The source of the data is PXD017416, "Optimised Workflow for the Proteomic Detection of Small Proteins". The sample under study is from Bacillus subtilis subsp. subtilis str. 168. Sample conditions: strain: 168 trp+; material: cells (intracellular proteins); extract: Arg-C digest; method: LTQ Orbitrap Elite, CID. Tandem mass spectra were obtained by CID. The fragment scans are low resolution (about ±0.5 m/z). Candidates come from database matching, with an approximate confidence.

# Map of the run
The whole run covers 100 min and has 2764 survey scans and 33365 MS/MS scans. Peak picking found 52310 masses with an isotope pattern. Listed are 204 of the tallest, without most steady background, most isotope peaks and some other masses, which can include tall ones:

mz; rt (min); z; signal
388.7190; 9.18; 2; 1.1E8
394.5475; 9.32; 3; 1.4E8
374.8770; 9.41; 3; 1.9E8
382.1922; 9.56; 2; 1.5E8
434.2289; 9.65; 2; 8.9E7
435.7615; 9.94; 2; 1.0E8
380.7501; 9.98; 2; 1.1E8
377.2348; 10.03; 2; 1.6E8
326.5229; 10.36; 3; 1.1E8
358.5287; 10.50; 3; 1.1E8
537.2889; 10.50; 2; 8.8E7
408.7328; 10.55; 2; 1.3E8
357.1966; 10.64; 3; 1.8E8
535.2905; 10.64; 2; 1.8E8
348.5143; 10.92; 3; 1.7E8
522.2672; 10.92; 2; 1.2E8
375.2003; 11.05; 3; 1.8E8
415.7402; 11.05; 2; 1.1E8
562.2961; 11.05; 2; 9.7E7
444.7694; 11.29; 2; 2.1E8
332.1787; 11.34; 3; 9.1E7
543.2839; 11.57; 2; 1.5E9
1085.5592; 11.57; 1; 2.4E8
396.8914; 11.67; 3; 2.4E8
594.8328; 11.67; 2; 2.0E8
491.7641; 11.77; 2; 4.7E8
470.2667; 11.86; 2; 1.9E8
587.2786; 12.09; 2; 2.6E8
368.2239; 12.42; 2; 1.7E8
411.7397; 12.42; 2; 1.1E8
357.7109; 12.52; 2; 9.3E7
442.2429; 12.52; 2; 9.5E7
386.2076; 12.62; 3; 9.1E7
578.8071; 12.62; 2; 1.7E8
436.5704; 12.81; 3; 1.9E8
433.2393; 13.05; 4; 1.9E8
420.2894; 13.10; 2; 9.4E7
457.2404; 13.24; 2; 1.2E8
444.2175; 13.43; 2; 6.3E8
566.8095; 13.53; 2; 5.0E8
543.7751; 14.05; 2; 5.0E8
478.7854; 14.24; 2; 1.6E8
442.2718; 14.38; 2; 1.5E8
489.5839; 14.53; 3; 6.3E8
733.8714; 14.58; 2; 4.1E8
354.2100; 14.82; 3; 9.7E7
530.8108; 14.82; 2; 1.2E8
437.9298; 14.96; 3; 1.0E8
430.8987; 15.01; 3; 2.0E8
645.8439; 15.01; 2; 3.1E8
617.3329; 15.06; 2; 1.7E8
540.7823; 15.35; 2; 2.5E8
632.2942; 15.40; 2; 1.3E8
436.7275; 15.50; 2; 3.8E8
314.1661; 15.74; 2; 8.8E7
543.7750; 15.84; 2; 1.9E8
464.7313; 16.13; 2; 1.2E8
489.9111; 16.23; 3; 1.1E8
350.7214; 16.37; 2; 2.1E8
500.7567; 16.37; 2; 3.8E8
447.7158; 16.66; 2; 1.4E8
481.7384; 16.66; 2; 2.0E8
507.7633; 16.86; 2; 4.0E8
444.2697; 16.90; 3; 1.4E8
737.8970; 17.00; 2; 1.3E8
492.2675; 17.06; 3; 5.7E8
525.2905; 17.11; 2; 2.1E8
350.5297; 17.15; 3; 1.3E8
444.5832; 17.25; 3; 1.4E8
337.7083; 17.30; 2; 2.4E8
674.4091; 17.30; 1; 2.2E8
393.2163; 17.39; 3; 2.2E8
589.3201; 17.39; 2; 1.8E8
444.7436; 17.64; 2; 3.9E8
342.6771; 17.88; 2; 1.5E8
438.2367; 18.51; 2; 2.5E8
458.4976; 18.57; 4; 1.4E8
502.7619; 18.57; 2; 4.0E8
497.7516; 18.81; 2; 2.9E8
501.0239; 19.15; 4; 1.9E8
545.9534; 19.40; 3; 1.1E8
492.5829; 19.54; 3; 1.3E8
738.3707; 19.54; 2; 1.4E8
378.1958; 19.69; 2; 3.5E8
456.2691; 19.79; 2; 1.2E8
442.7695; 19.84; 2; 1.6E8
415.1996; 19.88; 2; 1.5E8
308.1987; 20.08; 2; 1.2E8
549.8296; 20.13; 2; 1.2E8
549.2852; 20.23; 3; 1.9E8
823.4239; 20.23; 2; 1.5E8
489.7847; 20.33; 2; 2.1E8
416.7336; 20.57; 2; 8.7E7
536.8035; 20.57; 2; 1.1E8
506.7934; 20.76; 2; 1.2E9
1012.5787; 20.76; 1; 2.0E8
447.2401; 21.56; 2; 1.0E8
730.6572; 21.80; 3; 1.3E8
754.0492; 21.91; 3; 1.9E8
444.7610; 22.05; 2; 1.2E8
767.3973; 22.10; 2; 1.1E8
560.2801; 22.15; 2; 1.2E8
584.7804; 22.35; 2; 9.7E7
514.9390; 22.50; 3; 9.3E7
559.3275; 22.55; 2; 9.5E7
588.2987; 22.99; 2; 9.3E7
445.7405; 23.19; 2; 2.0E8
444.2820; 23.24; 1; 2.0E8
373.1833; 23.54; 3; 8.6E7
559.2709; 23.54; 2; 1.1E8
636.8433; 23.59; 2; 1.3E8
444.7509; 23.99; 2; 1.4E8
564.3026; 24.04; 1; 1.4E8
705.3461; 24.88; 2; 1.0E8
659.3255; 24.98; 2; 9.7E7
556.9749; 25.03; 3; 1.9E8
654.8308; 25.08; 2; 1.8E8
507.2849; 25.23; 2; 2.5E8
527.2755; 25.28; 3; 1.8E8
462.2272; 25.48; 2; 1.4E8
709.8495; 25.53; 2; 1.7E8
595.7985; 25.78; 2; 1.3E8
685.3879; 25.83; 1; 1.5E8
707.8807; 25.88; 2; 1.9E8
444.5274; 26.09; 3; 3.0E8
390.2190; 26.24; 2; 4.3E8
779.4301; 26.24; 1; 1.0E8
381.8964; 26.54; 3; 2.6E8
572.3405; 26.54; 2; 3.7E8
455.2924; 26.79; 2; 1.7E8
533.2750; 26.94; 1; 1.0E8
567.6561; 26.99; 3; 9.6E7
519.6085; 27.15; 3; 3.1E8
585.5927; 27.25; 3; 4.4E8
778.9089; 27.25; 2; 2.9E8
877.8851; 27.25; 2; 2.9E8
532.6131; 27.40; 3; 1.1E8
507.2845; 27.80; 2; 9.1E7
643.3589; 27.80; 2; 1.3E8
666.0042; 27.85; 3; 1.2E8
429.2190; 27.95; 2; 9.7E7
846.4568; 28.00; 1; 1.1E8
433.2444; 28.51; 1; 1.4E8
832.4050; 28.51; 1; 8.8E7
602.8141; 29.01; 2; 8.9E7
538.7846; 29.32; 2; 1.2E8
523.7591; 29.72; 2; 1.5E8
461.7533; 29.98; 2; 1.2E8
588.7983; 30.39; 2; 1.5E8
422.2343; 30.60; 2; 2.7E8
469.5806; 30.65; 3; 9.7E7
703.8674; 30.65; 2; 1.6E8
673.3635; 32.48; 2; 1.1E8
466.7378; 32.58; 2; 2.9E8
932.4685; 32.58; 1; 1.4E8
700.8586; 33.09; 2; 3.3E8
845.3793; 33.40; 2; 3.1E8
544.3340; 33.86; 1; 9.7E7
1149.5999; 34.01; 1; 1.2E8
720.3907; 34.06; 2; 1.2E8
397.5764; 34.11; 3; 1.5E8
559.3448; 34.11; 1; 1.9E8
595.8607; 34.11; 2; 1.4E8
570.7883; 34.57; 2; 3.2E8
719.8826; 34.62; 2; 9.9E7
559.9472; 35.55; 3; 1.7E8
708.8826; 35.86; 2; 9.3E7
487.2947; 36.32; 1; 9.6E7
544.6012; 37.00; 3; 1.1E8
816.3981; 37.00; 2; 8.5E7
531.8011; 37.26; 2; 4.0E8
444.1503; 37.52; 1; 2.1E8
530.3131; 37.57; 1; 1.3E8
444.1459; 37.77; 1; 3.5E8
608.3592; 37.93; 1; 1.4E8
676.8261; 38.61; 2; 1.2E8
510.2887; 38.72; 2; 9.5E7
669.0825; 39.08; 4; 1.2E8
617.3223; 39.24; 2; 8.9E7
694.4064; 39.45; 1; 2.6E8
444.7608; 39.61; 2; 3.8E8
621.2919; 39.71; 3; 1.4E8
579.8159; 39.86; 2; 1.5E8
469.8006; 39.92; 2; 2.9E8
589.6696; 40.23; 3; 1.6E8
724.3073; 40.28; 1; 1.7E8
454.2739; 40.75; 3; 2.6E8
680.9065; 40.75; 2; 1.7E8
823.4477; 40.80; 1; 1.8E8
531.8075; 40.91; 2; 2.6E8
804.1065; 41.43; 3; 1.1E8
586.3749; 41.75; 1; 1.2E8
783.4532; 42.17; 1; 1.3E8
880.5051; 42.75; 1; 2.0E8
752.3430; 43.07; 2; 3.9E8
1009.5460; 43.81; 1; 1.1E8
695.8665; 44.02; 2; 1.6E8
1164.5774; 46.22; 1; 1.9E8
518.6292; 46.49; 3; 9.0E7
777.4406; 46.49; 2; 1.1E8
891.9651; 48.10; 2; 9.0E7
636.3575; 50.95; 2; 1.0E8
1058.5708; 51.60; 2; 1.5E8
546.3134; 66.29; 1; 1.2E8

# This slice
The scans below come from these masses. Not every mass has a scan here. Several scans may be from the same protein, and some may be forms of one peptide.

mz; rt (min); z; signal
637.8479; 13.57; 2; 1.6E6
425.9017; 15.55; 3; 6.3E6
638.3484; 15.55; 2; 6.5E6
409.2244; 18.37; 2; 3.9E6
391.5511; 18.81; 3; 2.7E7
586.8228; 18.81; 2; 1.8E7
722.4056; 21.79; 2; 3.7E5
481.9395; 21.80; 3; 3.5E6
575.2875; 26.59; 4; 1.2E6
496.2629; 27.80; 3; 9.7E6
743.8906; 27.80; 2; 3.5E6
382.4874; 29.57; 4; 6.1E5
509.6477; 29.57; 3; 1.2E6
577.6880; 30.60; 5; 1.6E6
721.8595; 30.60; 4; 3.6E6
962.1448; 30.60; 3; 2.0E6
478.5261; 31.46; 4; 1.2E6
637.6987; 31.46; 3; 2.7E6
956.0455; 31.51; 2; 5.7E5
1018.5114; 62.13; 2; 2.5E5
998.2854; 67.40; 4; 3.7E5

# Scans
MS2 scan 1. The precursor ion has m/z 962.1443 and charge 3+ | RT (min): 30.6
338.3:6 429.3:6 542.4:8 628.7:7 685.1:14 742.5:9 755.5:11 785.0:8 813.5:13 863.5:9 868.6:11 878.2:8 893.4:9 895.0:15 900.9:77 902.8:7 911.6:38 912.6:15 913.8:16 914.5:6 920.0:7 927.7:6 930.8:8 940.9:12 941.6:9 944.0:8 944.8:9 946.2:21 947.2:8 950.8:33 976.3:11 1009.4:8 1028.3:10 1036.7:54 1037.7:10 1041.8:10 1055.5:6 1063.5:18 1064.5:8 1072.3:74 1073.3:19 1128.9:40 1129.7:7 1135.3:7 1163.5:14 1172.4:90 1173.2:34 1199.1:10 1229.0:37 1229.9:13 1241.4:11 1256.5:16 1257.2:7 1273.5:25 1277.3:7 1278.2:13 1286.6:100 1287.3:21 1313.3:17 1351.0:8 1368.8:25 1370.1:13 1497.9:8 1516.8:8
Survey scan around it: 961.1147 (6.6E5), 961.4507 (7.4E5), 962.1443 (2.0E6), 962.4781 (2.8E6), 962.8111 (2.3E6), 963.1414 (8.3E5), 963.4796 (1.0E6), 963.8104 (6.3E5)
Likeliest peptide: NAKDLSLAYSPGVAEPC(cam)KDIHEDINK - 0.99
Peak assignments: 755.5 y6; 868.6 y7; 1368.8 y11; 685.1 y11²⁺; 1497.9 y12; 785.0 y13²⁺; 911.6 y16²⁺; 1036.7 y18²⁺; 1072.3 y19²⁺; 1128.9 y20²⁺; 1172.4 y21²⁺; 1229.0 y22²⁺; 1286.6 y23²⁺; 900.9 y24³⁺; 429.3 b4; 542.4 b5; 742.5 b7; 813.5 b8; 1516.8 b15; 1009.4 b19²⁺; 1256.5 b23²⁺; 1370.1 b25²⁺; 913.8 b25³⁺; 946.2 y17-H2O²⁺; 1277.3 y23-H2O²⁺

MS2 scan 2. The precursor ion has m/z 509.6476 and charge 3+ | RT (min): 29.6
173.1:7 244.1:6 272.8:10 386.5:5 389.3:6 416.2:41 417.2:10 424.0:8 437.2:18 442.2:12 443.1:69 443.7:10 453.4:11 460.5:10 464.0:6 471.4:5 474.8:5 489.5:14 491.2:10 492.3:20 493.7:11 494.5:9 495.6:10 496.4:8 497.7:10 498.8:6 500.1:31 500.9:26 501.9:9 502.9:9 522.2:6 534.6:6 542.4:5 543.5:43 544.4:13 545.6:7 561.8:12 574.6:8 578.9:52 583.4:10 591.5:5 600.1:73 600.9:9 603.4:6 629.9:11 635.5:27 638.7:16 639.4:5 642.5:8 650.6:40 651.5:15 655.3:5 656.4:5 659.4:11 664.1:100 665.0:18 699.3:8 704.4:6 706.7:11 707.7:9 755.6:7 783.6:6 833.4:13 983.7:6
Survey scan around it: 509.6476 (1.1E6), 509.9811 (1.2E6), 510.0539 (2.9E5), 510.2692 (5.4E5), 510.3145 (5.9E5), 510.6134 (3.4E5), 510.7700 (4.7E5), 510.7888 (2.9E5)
Likeliest peptide: SIKIVTLLDKPSGR - 0.99
Peak assignments: 416.2 y4; 272.8 y5²⁺; 659.4 y6; 443.7 y8²⁺; 493.7 y9²⁺; 543.5 y10²⁺; 600.1 y11²⁺; 664.1 y12²⁺; 442.2 b4; 642.5 b6; 755.6 b7; 983.7 b9; 492.3 b9²⁺; 639.4 b12-H2O²⁺; 173.1 a2; 417.2 y4 M+1

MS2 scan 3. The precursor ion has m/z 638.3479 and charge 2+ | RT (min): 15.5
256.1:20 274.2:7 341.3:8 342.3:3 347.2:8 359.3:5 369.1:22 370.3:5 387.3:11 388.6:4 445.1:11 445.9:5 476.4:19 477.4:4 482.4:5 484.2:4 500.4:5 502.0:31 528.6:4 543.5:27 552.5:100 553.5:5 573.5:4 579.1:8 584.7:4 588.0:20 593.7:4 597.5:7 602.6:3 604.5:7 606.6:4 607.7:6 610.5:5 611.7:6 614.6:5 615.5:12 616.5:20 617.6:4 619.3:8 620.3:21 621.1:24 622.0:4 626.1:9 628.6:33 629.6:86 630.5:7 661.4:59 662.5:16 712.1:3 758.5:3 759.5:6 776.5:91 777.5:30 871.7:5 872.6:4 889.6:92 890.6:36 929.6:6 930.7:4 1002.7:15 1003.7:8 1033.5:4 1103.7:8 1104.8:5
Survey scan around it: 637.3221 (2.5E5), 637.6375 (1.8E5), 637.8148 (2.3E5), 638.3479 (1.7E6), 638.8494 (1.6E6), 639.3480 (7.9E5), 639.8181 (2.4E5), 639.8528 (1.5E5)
Likeliest peptide: TATIIDGKETAR - 0.99
Peak assignments: 347.2 y3; 476.4 y4; 604.5 y5; 661.4 y6; 776.5 y7; 889.6 y8; 1002.7 y9; 502.0 y9²⁺; 1103.7 y10; 552.5 y10²⁺; 588.0 y11²⁺; 274.2 b3; 387.3 b4; 500.4 b5; 615.5 b6; 929.6 b9; 758.5 y7-H2O; 759.5 y7-NH3; 543.5 y10-H2O²⁺; 256.1 b3-H2O; 482.4 b5-H2O; 597.5 b6-H2O; 359.3 a4; 629.6 precursor-H2O²⁺; 477.4 y4 M+1; 662.5 y6 M+1; 777.5 y7 M+1; 890.6 y8 M+1; 930.7 b9 M+1; 1003.7 y9 M+1; 1104.8 y10 M+1

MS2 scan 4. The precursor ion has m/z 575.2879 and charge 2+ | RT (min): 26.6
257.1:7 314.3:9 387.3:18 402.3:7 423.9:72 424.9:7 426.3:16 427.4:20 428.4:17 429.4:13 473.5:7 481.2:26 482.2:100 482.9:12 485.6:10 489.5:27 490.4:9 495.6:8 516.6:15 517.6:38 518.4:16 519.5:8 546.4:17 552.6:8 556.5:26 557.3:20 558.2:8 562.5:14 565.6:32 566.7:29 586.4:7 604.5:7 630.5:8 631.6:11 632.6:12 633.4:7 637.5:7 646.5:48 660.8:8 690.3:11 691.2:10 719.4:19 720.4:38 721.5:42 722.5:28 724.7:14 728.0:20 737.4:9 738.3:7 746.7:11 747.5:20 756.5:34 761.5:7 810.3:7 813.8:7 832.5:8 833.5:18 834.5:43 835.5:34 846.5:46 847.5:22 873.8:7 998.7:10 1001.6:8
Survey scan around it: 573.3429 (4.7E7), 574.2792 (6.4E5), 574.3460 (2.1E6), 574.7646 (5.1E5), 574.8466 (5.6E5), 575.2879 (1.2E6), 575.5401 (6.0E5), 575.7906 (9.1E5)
Likeliest peptide: none found

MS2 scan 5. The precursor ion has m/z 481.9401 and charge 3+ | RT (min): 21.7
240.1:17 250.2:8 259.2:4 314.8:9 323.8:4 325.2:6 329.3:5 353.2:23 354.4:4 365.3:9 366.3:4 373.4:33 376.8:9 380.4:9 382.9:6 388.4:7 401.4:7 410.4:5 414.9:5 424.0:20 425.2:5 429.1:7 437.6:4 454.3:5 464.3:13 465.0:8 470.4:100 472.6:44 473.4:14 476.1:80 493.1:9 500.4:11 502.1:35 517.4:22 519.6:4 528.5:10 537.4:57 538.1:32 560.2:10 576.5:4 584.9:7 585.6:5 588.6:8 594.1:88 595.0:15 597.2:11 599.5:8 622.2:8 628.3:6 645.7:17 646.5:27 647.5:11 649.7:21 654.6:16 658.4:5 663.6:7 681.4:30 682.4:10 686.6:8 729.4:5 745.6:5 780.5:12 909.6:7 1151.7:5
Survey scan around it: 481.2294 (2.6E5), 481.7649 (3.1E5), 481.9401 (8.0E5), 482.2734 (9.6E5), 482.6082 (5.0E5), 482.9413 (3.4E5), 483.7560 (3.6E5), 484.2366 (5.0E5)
Likeliest peptide: EQLAKEVEELKK - 0.99
Peak assignments: 388.4 y3; 517.4 y4; 259.2 y4²⁺; 646.5 y5; 323.8 y5²⁺; 745.6 y6; 373.4 y6²⁺; 502.1 y8²⁺; 537.4 y9²⁺; 594.1 y10²⁺; 464.3 b8²⁺; 500.4 y4-NH3; 240.1 b2-H2O; 353.2 b3-H2O; 681.4 b6-H2O; 780.5 b7-H2O; 1151.7 b10-H2O; 528.5 y9-H2O²⁺ or b9²⁺; 649.7 b11²⁺ or y11-NH3²⁺; 476.1 precursor-H2O³⁺; 354.4 b3-H2O M+1; 647.5 y5 M+1; 682.4 b6-H2O M+1

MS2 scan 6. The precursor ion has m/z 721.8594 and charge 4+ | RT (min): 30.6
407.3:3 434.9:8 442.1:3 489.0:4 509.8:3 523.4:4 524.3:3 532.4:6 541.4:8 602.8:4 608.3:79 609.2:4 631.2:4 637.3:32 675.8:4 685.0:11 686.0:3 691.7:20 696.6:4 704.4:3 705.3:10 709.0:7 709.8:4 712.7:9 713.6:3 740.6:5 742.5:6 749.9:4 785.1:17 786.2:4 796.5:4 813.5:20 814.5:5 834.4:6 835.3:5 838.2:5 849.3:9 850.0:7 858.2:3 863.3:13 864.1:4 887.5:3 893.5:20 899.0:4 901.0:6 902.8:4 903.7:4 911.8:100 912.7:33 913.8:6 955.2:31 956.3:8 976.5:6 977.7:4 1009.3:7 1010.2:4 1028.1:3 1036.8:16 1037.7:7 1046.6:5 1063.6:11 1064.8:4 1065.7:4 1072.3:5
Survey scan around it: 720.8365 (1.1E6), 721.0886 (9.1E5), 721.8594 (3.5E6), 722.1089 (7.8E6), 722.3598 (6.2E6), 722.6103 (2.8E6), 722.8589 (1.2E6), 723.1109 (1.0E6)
Same neutral mass as scan 1, at another charge and at about the same time. Shared peaks include scan 1's b7, b8, y11²⁺, y13²⁺, y16²⁺ and y18²⁺.
Likeliest peptide: NAKDLSLAYSPGVAEPC(cam)KDIHEDINK - 0.99
Peak assignments: 434.9 y7²⁺; 685.0 y11²⁺; 785.1 y13²⁺; 863.3 y15²⁺; 911.8 y16²⁺; 608.3 y16³⁺; 955.2 y17²⁺; 637.3 y17³⁺; 1036.8 y18²⁺; 691.7 y18³⁺; 742.5 b7; 813.5 b8; 976.5 b9; 1063.6 b10; 814.5 b8 M+1; 977.7 b9 M+1

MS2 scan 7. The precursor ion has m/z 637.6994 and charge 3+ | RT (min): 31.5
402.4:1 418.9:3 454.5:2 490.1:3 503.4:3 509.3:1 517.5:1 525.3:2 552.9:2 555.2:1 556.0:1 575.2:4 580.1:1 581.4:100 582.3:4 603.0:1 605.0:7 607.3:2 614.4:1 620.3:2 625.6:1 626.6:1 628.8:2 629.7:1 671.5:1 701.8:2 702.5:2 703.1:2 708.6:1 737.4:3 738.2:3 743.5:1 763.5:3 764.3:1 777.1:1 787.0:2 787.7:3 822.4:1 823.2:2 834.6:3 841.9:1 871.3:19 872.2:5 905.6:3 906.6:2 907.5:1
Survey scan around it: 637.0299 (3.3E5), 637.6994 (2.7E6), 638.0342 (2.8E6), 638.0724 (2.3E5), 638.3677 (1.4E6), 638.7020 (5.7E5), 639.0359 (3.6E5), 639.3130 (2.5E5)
Likeliest peptide: VAPAVAKAVAKAAMETGVAR - 0.99
Peak assignments: 503.4 y5; 763.5 y7; 834.6 y8; 905.6 y9; 737.4 y15²⁺; 871.3 y18²⁺; 581.4 y18³⁺; 906.6 y9 M+1

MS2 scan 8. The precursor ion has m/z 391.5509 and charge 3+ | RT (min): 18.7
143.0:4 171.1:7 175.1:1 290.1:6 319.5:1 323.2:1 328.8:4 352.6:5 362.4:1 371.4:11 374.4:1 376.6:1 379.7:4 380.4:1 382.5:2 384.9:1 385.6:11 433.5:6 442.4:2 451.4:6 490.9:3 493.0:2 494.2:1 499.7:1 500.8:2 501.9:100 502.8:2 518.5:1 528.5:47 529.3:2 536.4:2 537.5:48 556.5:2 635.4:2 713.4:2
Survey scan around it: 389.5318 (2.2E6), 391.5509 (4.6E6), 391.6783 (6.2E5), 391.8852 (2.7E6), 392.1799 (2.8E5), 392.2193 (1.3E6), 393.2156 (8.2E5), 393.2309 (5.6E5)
Likeliest peptide: VATNIRIDDR - 0.99
Peak assignments: 290.1 y2; 451.4 y7²⁺; 501.9 y8²⁺; 537.5 y9²⁺; 171.1 b2; 493.0 y8-H2O²⁺; 528.5 y9-H2O²⁺; 433.5 b8-H2O²⁺; 490.9 b9-H2O²⁺; 143.0 a2

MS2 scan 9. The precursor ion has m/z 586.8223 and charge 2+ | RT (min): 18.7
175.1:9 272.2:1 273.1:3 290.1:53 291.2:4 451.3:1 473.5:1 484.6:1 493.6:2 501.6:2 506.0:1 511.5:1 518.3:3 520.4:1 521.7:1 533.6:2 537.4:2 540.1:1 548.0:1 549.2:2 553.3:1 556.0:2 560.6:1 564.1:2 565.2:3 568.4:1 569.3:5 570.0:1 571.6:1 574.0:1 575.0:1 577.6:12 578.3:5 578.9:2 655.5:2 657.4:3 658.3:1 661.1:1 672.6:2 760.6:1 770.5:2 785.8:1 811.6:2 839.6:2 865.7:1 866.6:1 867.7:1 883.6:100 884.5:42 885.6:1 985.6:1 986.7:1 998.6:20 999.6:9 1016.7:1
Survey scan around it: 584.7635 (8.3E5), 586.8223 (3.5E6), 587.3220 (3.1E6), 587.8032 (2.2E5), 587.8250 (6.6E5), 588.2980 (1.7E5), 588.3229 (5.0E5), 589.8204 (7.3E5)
Likeliest peptide: VATNIRIDDR - 0.99
Peak assignments: 175.1 y1; 290.1 y2; 518.3 y4; 655.5 b6; 883.6 b8; 998.6 b9; 273.1 y2-NH3; 657.4 y5-NH3; 577.6 precursor-H2O²⁺; 658.3 y5-NH3 M+1; 884.5 b8 M+1; 999.6 b9 M+1

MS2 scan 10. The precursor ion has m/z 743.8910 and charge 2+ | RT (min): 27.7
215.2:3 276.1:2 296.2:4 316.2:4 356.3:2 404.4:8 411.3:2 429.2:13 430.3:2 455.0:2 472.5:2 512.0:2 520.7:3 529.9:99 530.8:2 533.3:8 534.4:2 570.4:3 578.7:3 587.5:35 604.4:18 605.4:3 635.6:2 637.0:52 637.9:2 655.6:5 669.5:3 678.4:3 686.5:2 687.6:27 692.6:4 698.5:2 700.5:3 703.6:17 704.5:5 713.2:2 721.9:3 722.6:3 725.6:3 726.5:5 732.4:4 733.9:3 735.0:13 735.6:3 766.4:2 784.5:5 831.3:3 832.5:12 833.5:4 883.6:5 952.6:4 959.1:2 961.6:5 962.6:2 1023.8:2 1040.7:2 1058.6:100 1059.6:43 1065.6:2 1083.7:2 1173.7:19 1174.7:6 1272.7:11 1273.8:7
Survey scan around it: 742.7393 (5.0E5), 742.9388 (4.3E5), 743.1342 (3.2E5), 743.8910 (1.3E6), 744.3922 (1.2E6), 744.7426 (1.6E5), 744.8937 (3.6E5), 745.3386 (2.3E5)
Likeliest peptide: ITVDPEEVAEKTR - 0.99
Peak assignments: 276.1 y2; 404.4 y3; 533.3 y4; 604.4 y5; 703.6 y6; 832.5 y7; 961.6 y8; 1058.6 y9; 529.9 y9²⁺; 1173.7 y10; 587.5 y10²⁺; 1272.7 y11; 637.0 y11²⁺; 687.6 y12²⁺; 215.2 b2; 429.2 b4; 784.5 b7; 883.6 b8; 1083.7 b10; 686.5 y6-NH3; 1040.7 y9-H2O; 411.3 b4-H2O; 766.4 b7-H2O; 1065.6 b10-H2O; 735.0 precursor-H2O²⁺; 430.3 b4 M+1; 534.4 y4 M+1; 605.4 y5 M+1; 704.5 y6 M+1; 833.5 y7 M+1; 962.6 y8 M+1; 1059.6 y9 M+1; 1174.7 y10 M+1; 1273.8 y11 M+1

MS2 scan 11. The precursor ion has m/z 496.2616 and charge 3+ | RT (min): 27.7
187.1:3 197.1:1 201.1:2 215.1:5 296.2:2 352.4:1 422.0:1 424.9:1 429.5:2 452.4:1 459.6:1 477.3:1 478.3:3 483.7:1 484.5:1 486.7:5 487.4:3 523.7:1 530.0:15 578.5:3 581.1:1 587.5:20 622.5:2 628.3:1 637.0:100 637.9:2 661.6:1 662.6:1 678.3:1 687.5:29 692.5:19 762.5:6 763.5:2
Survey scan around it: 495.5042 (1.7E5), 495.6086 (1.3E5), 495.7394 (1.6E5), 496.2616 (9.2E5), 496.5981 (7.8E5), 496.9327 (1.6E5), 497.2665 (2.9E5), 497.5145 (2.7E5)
The same neutral mass as scan 10, at another charge and at about the same time. Recurring here: that scan's b2, y9²⁺, y10²⁺, y11²⁺ and y12²⁺.
Likeliest peptide: ITVDPEEVAEKTR - 0.90
Peak assignments: 530.0 y9²⁺; 587.5 y10²⁺; 637.0 y11²⁺; 687.5 y12²⁺; 215.1 b2; 578.5 y10-H2O²⁺; 296.2 b3-H2O; 187.1 a2

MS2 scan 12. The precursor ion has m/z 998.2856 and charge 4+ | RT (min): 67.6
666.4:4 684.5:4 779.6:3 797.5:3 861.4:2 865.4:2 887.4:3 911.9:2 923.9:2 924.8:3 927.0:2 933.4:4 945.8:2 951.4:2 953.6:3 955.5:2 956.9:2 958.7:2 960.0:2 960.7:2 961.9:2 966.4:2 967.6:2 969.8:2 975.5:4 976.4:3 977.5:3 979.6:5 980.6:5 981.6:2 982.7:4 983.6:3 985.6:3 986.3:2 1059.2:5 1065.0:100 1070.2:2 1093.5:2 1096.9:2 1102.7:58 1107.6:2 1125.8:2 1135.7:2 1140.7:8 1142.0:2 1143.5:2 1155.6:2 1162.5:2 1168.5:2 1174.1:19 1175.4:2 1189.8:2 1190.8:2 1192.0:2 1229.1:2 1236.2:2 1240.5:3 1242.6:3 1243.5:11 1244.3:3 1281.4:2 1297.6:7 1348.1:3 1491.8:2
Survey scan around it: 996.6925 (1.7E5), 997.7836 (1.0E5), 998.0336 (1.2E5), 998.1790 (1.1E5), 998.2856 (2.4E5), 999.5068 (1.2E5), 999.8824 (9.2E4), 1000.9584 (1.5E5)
Likeliest peptide: AIADVTIIPIGTETPSVSAYVADVQKILEGYQAEGKIK at M+2 - 0.55; AIADVTIIPIGTETPSVSAYVADVQKILEGYQ(deam)AEGKIK at M+1 - 0.20; AIADVTIIPIGTETPSVSAYVADVQ(deam)KILEGYQAEGKIK at M+1 - 0.15
Either deamidation, or the instrument picked a heavier isotope.
Peak assignments for the first candidate: 1155.6 y21²⁺; 1065.0 y30³⁺; 1102.7 y31³⁺; 1174.1 y33³⁺; 684.5 b7; 797.5 b8; 666.4 b7-H2O

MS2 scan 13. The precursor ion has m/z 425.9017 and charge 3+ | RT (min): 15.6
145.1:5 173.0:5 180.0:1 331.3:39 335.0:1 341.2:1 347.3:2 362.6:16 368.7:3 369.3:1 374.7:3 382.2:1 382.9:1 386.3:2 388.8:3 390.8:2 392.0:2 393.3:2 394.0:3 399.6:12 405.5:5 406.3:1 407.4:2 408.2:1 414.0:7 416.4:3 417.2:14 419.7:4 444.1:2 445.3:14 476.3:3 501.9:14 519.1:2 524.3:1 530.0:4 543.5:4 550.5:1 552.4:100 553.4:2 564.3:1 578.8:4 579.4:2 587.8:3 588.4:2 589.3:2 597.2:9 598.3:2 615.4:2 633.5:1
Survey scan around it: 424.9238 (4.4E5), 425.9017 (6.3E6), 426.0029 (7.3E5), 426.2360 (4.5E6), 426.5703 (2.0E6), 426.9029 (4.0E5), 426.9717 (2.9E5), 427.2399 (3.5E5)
Same neutral mass as scan 3, at another charge and at about the same time. Recurring here: scan 3's y4, y9²⁺, y10²⁺ and y11²⁺.
Likeliest peptide: TATIIDGKETAR - 0.99
Peak assignments: 476.3 y4; 331.3 y6²⁺; 388.8 y7²⁺; 445.3 y8²⁺; 501.9 y9²⁺; 552.4 y10²⁺; 587.8 y11²⁺; 173.0 b2; 597.2 b6-H2O; 145.1 a2; 598.3 b6-H2O M+1

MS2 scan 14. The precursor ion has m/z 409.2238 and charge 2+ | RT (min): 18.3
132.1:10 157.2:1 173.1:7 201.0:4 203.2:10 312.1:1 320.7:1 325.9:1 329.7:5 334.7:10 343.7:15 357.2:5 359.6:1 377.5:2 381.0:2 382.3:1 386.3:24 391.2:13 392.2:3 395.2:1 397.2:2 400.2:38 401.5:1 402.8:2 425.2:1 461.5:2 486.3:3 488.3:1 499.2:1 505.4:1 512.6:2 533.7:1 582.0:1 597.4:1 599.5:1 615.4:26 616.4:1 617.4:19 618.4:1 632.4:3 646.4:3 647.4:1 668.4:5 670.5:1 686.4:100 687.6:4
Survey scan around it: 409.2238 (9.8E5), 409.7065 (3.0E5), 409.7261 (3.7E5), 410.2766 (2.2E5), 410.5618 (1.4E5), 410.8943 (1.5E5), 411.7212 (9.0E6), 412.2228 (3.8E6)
Likeliest peptide: SLREEAL - 0.98
Peak assignments: 132.1 y1; 203.2 y2; 617.4 y5; 201.0 b2; 357.2 b3; 486.3 b4; 615.4 b5; 686.4 b6; 343.7 b6²⁺; 668.4 b6-H2O; 334.7 b6-H2O²⁺; 173.1 a2; 400.2 precursor-H2O²⁺; 616.4 b5 M+1; 618.4 y5 M+1; 687.6 b6 M+1

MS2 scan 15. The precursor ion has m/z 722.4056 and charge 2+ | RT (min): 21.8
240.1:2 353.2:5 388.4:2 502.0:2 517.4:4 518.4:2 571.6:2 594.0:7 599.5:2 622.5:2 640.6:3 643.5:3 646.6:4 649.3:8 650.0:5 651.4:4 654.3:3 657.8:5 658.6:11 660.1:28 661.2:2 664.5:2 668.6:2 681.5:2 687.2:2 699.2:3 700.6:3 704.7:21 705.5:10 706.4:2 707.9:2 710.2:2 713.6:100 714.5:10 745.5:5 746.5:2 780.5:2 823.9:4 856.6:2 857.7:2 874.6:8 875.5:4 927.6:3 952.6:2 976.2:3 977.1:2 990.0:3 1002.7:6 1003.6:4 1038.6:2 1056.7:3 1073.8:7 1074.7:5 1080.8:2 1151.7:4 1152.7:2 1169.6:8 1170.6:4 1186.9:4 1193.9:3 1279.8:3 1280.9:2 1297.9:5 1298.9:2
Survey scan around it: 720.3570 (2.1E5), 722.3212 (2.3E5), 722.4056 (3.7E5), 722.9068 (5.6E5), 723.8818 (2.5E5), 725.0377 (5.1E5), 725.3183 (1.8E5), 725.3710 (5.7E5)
The same neutral mass as scan 5, at another charge and at about the same time. Recurring here: that scan's y3, y4, y5, y6 and y10²⁺.
Likeliest peptide: EQLAKEVEELKK - 0.99
Peak assignments: 388.4 y3; 517.4 y4; 646.6 y5; 745.5 y6; 874.6 y7; 1002.7 y8; 1073.8 y9; 1186.9 y10; 594.0 y10²⁺; 927.6 b8; 1169.6 b10; 856.6 y7-H2O; 857.7 y7-NH3; 353.2 b3-H2O; 681.5 b6-H2O; 780.5 b7-H2O; 1038.6 b9-H2O; 1151.7 b10-H2O; 1279.8 b11-H2O; 649.3 y11-H2O²⁺ or b11²⁺; 713.6 precursor-H2O²⁺; 518.4 y4 M+1; 746.5 y6 M+1; 875.5 y7 M+1; 1003.6 y8 M+1; 1074.7 y9 M+1; 1170.6 b10 M+1

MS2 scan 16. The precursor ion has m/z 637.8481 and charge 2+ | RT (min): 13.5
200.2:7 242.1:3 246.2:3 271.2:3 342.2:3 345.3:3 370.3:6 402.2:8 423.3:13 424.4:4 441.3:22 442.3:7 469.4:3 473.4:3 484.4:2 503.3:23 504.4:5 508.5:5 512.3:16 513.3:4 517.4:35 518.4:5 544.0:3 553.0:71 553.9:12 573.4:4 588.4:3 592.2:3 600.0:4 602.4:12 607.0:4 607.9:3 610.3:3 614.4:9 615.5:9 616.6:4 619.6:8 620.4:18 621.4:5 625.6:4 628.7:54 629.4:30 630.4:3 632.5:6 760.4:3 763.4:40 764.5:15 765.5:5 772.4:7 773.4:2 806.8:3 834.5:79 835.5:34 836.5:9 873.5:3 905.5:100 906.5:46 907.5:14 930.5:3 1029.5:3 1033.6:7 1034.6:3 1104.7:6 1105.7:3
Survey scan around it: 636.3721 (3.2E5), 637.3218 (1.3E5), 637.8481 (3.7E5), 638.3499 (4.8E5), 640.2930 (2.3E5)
Compared with scan 7, this peptide measures about 636.39 Da lighter. Recurring here: scan 7's y5, y7, y8 and y9. Moved by the same mass, divided by the ion's charge: that scan's y18²⁺ to 553.0 (y11²⁺ here).
Likeliest peptide: AVAKAAMETGVAR - 0.99
Peak assignments: 246.2 y2; 345.3 y3; 402.2 y4; 503.3 y5; 632.5 y6; 763.4 y7; 834.5 y8; 905.5 y9; 1033.6 y10; 517.4 y10²⁺; 1104.7 y11; 553.0 y11²⁺; 602.4 y12²⁺; 242.1 b3; 370.3 b4; 441.3 b5; 512.3 b6; 772.4 b8; 873.5 b9; 930.5 b10; 1029.5 b11; 614.4 y6-H2O; 423.3 b5-H2O; 342.2 a4; 484.4 a6; 628.7 precursor-H2O²⁺; 442.3 b5 M+1; 504.4 y5 M+1; 513.3 b6 M+1; 764.5 y7 M+1; 773.4 b8 M+1; 835.5 y8 M+1; 906.5 y9 M+1; 1034.6 y10 M+1; 1105.7 y11 M+1

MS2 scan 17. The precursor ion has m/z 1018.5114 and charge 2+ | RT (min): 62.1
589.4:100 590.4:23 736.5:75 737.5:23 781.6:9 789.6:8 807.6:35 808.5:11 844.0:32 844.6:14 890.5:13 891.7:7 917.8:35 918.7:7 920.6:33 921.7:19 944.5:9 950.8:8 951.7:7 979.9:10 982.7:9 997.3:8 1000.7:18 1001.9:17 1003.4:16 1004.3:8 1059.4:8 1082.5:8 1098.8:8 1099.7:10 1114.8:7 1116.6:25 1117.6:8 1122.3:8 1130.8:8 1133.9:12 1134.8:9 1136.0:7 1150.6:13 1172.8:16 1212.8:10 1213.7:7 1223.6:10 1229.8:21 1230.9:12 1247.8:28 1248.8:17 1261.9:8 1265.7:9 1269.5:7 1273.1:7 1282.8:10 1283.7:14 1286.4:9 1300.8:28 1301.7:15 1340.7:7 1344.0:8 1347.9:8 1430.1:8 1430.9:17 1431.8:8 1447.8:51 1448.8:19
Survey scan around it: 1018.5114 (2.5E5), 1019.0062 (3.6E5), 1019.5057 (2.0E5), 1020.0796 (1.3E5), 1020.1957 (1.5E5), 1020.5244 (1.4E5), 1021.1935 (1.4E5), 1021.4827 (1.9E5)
Likeliest peptide: SDFPNQVNN(deam)VLAFPGIFR - 0.40; SDFPNQ(deam)VNNVLAFPGIFR - 0.20; SDFPN(deam)QVNNVLAFPGIFR - 0.20; SDFPNQVN(deam)NVLAFPGIFR - 0.15
The site of the modification is ambiguous.
Peak assignments for the first candidate: 589.4 y5; 736.5 y6; 807.6 y7; 920.6 y8; 1347.9 y12; 844.0 y15²⁺; 917.8 y16²⁺; 1116.6 b10; 1229.8 b11; 1300.8 b12; 1447.8 b13; 789.6 y7-H2O; 1283.7 b12-NH3; 590.4 y5 M+1; 737.5 y6 M+1; 808.5 y7 M+1; 921.7 y8 M+1; 1230.9 b11 M+1; 1301.7 b12 M+1; 1448.8 b13 M+1

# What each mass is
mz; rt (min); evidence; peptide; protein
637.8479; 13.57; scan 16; AVAKAAMETGVAR; ytsJ
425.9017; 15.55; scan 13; TATIIDGKETAR; folD
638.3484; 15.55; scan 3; TATIIDGKETAR; folD
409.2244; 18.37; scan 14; SLREEAL; ytsJ
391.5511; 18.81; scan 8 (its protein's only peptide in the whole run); VATNIRIDDR; yqgV (rests on one peptide)
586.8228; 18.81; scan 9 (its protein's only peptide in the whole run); VATNIRIDDR; yqgV (rests on one peptide)
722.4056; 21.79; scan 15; EQLAKEVEELKK; folD
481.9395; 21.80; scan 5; EQLAKEVEELKK; folD
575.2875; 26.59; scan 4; unknown; -
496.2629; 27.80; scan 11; ITVDPEEVAEKTR; ytsJ
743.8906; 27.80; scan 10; ITVDPEEVAEKTR; ytsJ
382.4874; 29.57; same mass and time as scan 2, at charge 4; SIKIVTLLDKPSGR; hprT
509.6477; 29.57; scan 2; SIKIVTLLDKPSGR; hprT
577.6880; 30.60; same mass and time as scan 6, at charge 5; NAKDLSLAYSPGVAEPC(cam)KDIHEDINK; ytsJ
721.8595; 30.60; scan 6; NAKDLSLAYSPGVAEPC(cam)KDIHEDINK; ytsJ
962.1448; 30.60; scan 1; NAKDLSLAYSPGVAEPC(cam)KDIHEDINK; ytsJ
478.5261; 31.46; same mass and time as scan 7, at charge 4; VAPAVAKAVAKAAMETGVAR; ytsJ
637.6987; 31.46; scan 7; VAPAVAKAVAKAAMETGVAR; ytsJ
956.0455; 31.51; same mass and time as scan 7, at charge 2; VAPAVAKAVAKAAMETGVAR; ytsJ
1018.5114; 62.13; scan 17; SDFPNQVNN(deam)VLAFPGIFR (site uncertain); ytsJ
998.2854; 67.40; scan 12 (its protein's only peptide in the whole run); AIADVTIIPIGTETPSVSAYVADVQKILEGYQAEGKIK at M+2 (uncertain); yqgV (rests on one peptide)

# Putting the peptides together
- Scans 1, 6, 7, 10, 11, 14, 16 and 17: 6 peptides of Bifunctional malic/malolactic enzyme (ytsJ, O34962). These scans cover residues 2-8, 28-53, 309-326 and 371-403 of its 410 residues.
- Scans 3, 5, 13 and 15: 2 peptides of Bifunctional protein FolD (folD, P54382). These scans cover residues 2-13 and 17-28 of its 283 residues.
- Scans 8, 9 and 12: 2 peptides of UPF0045 protein YqgV (yqgV, P54499). These scans cover residues 2-39 and 75-84 of its 104 residues.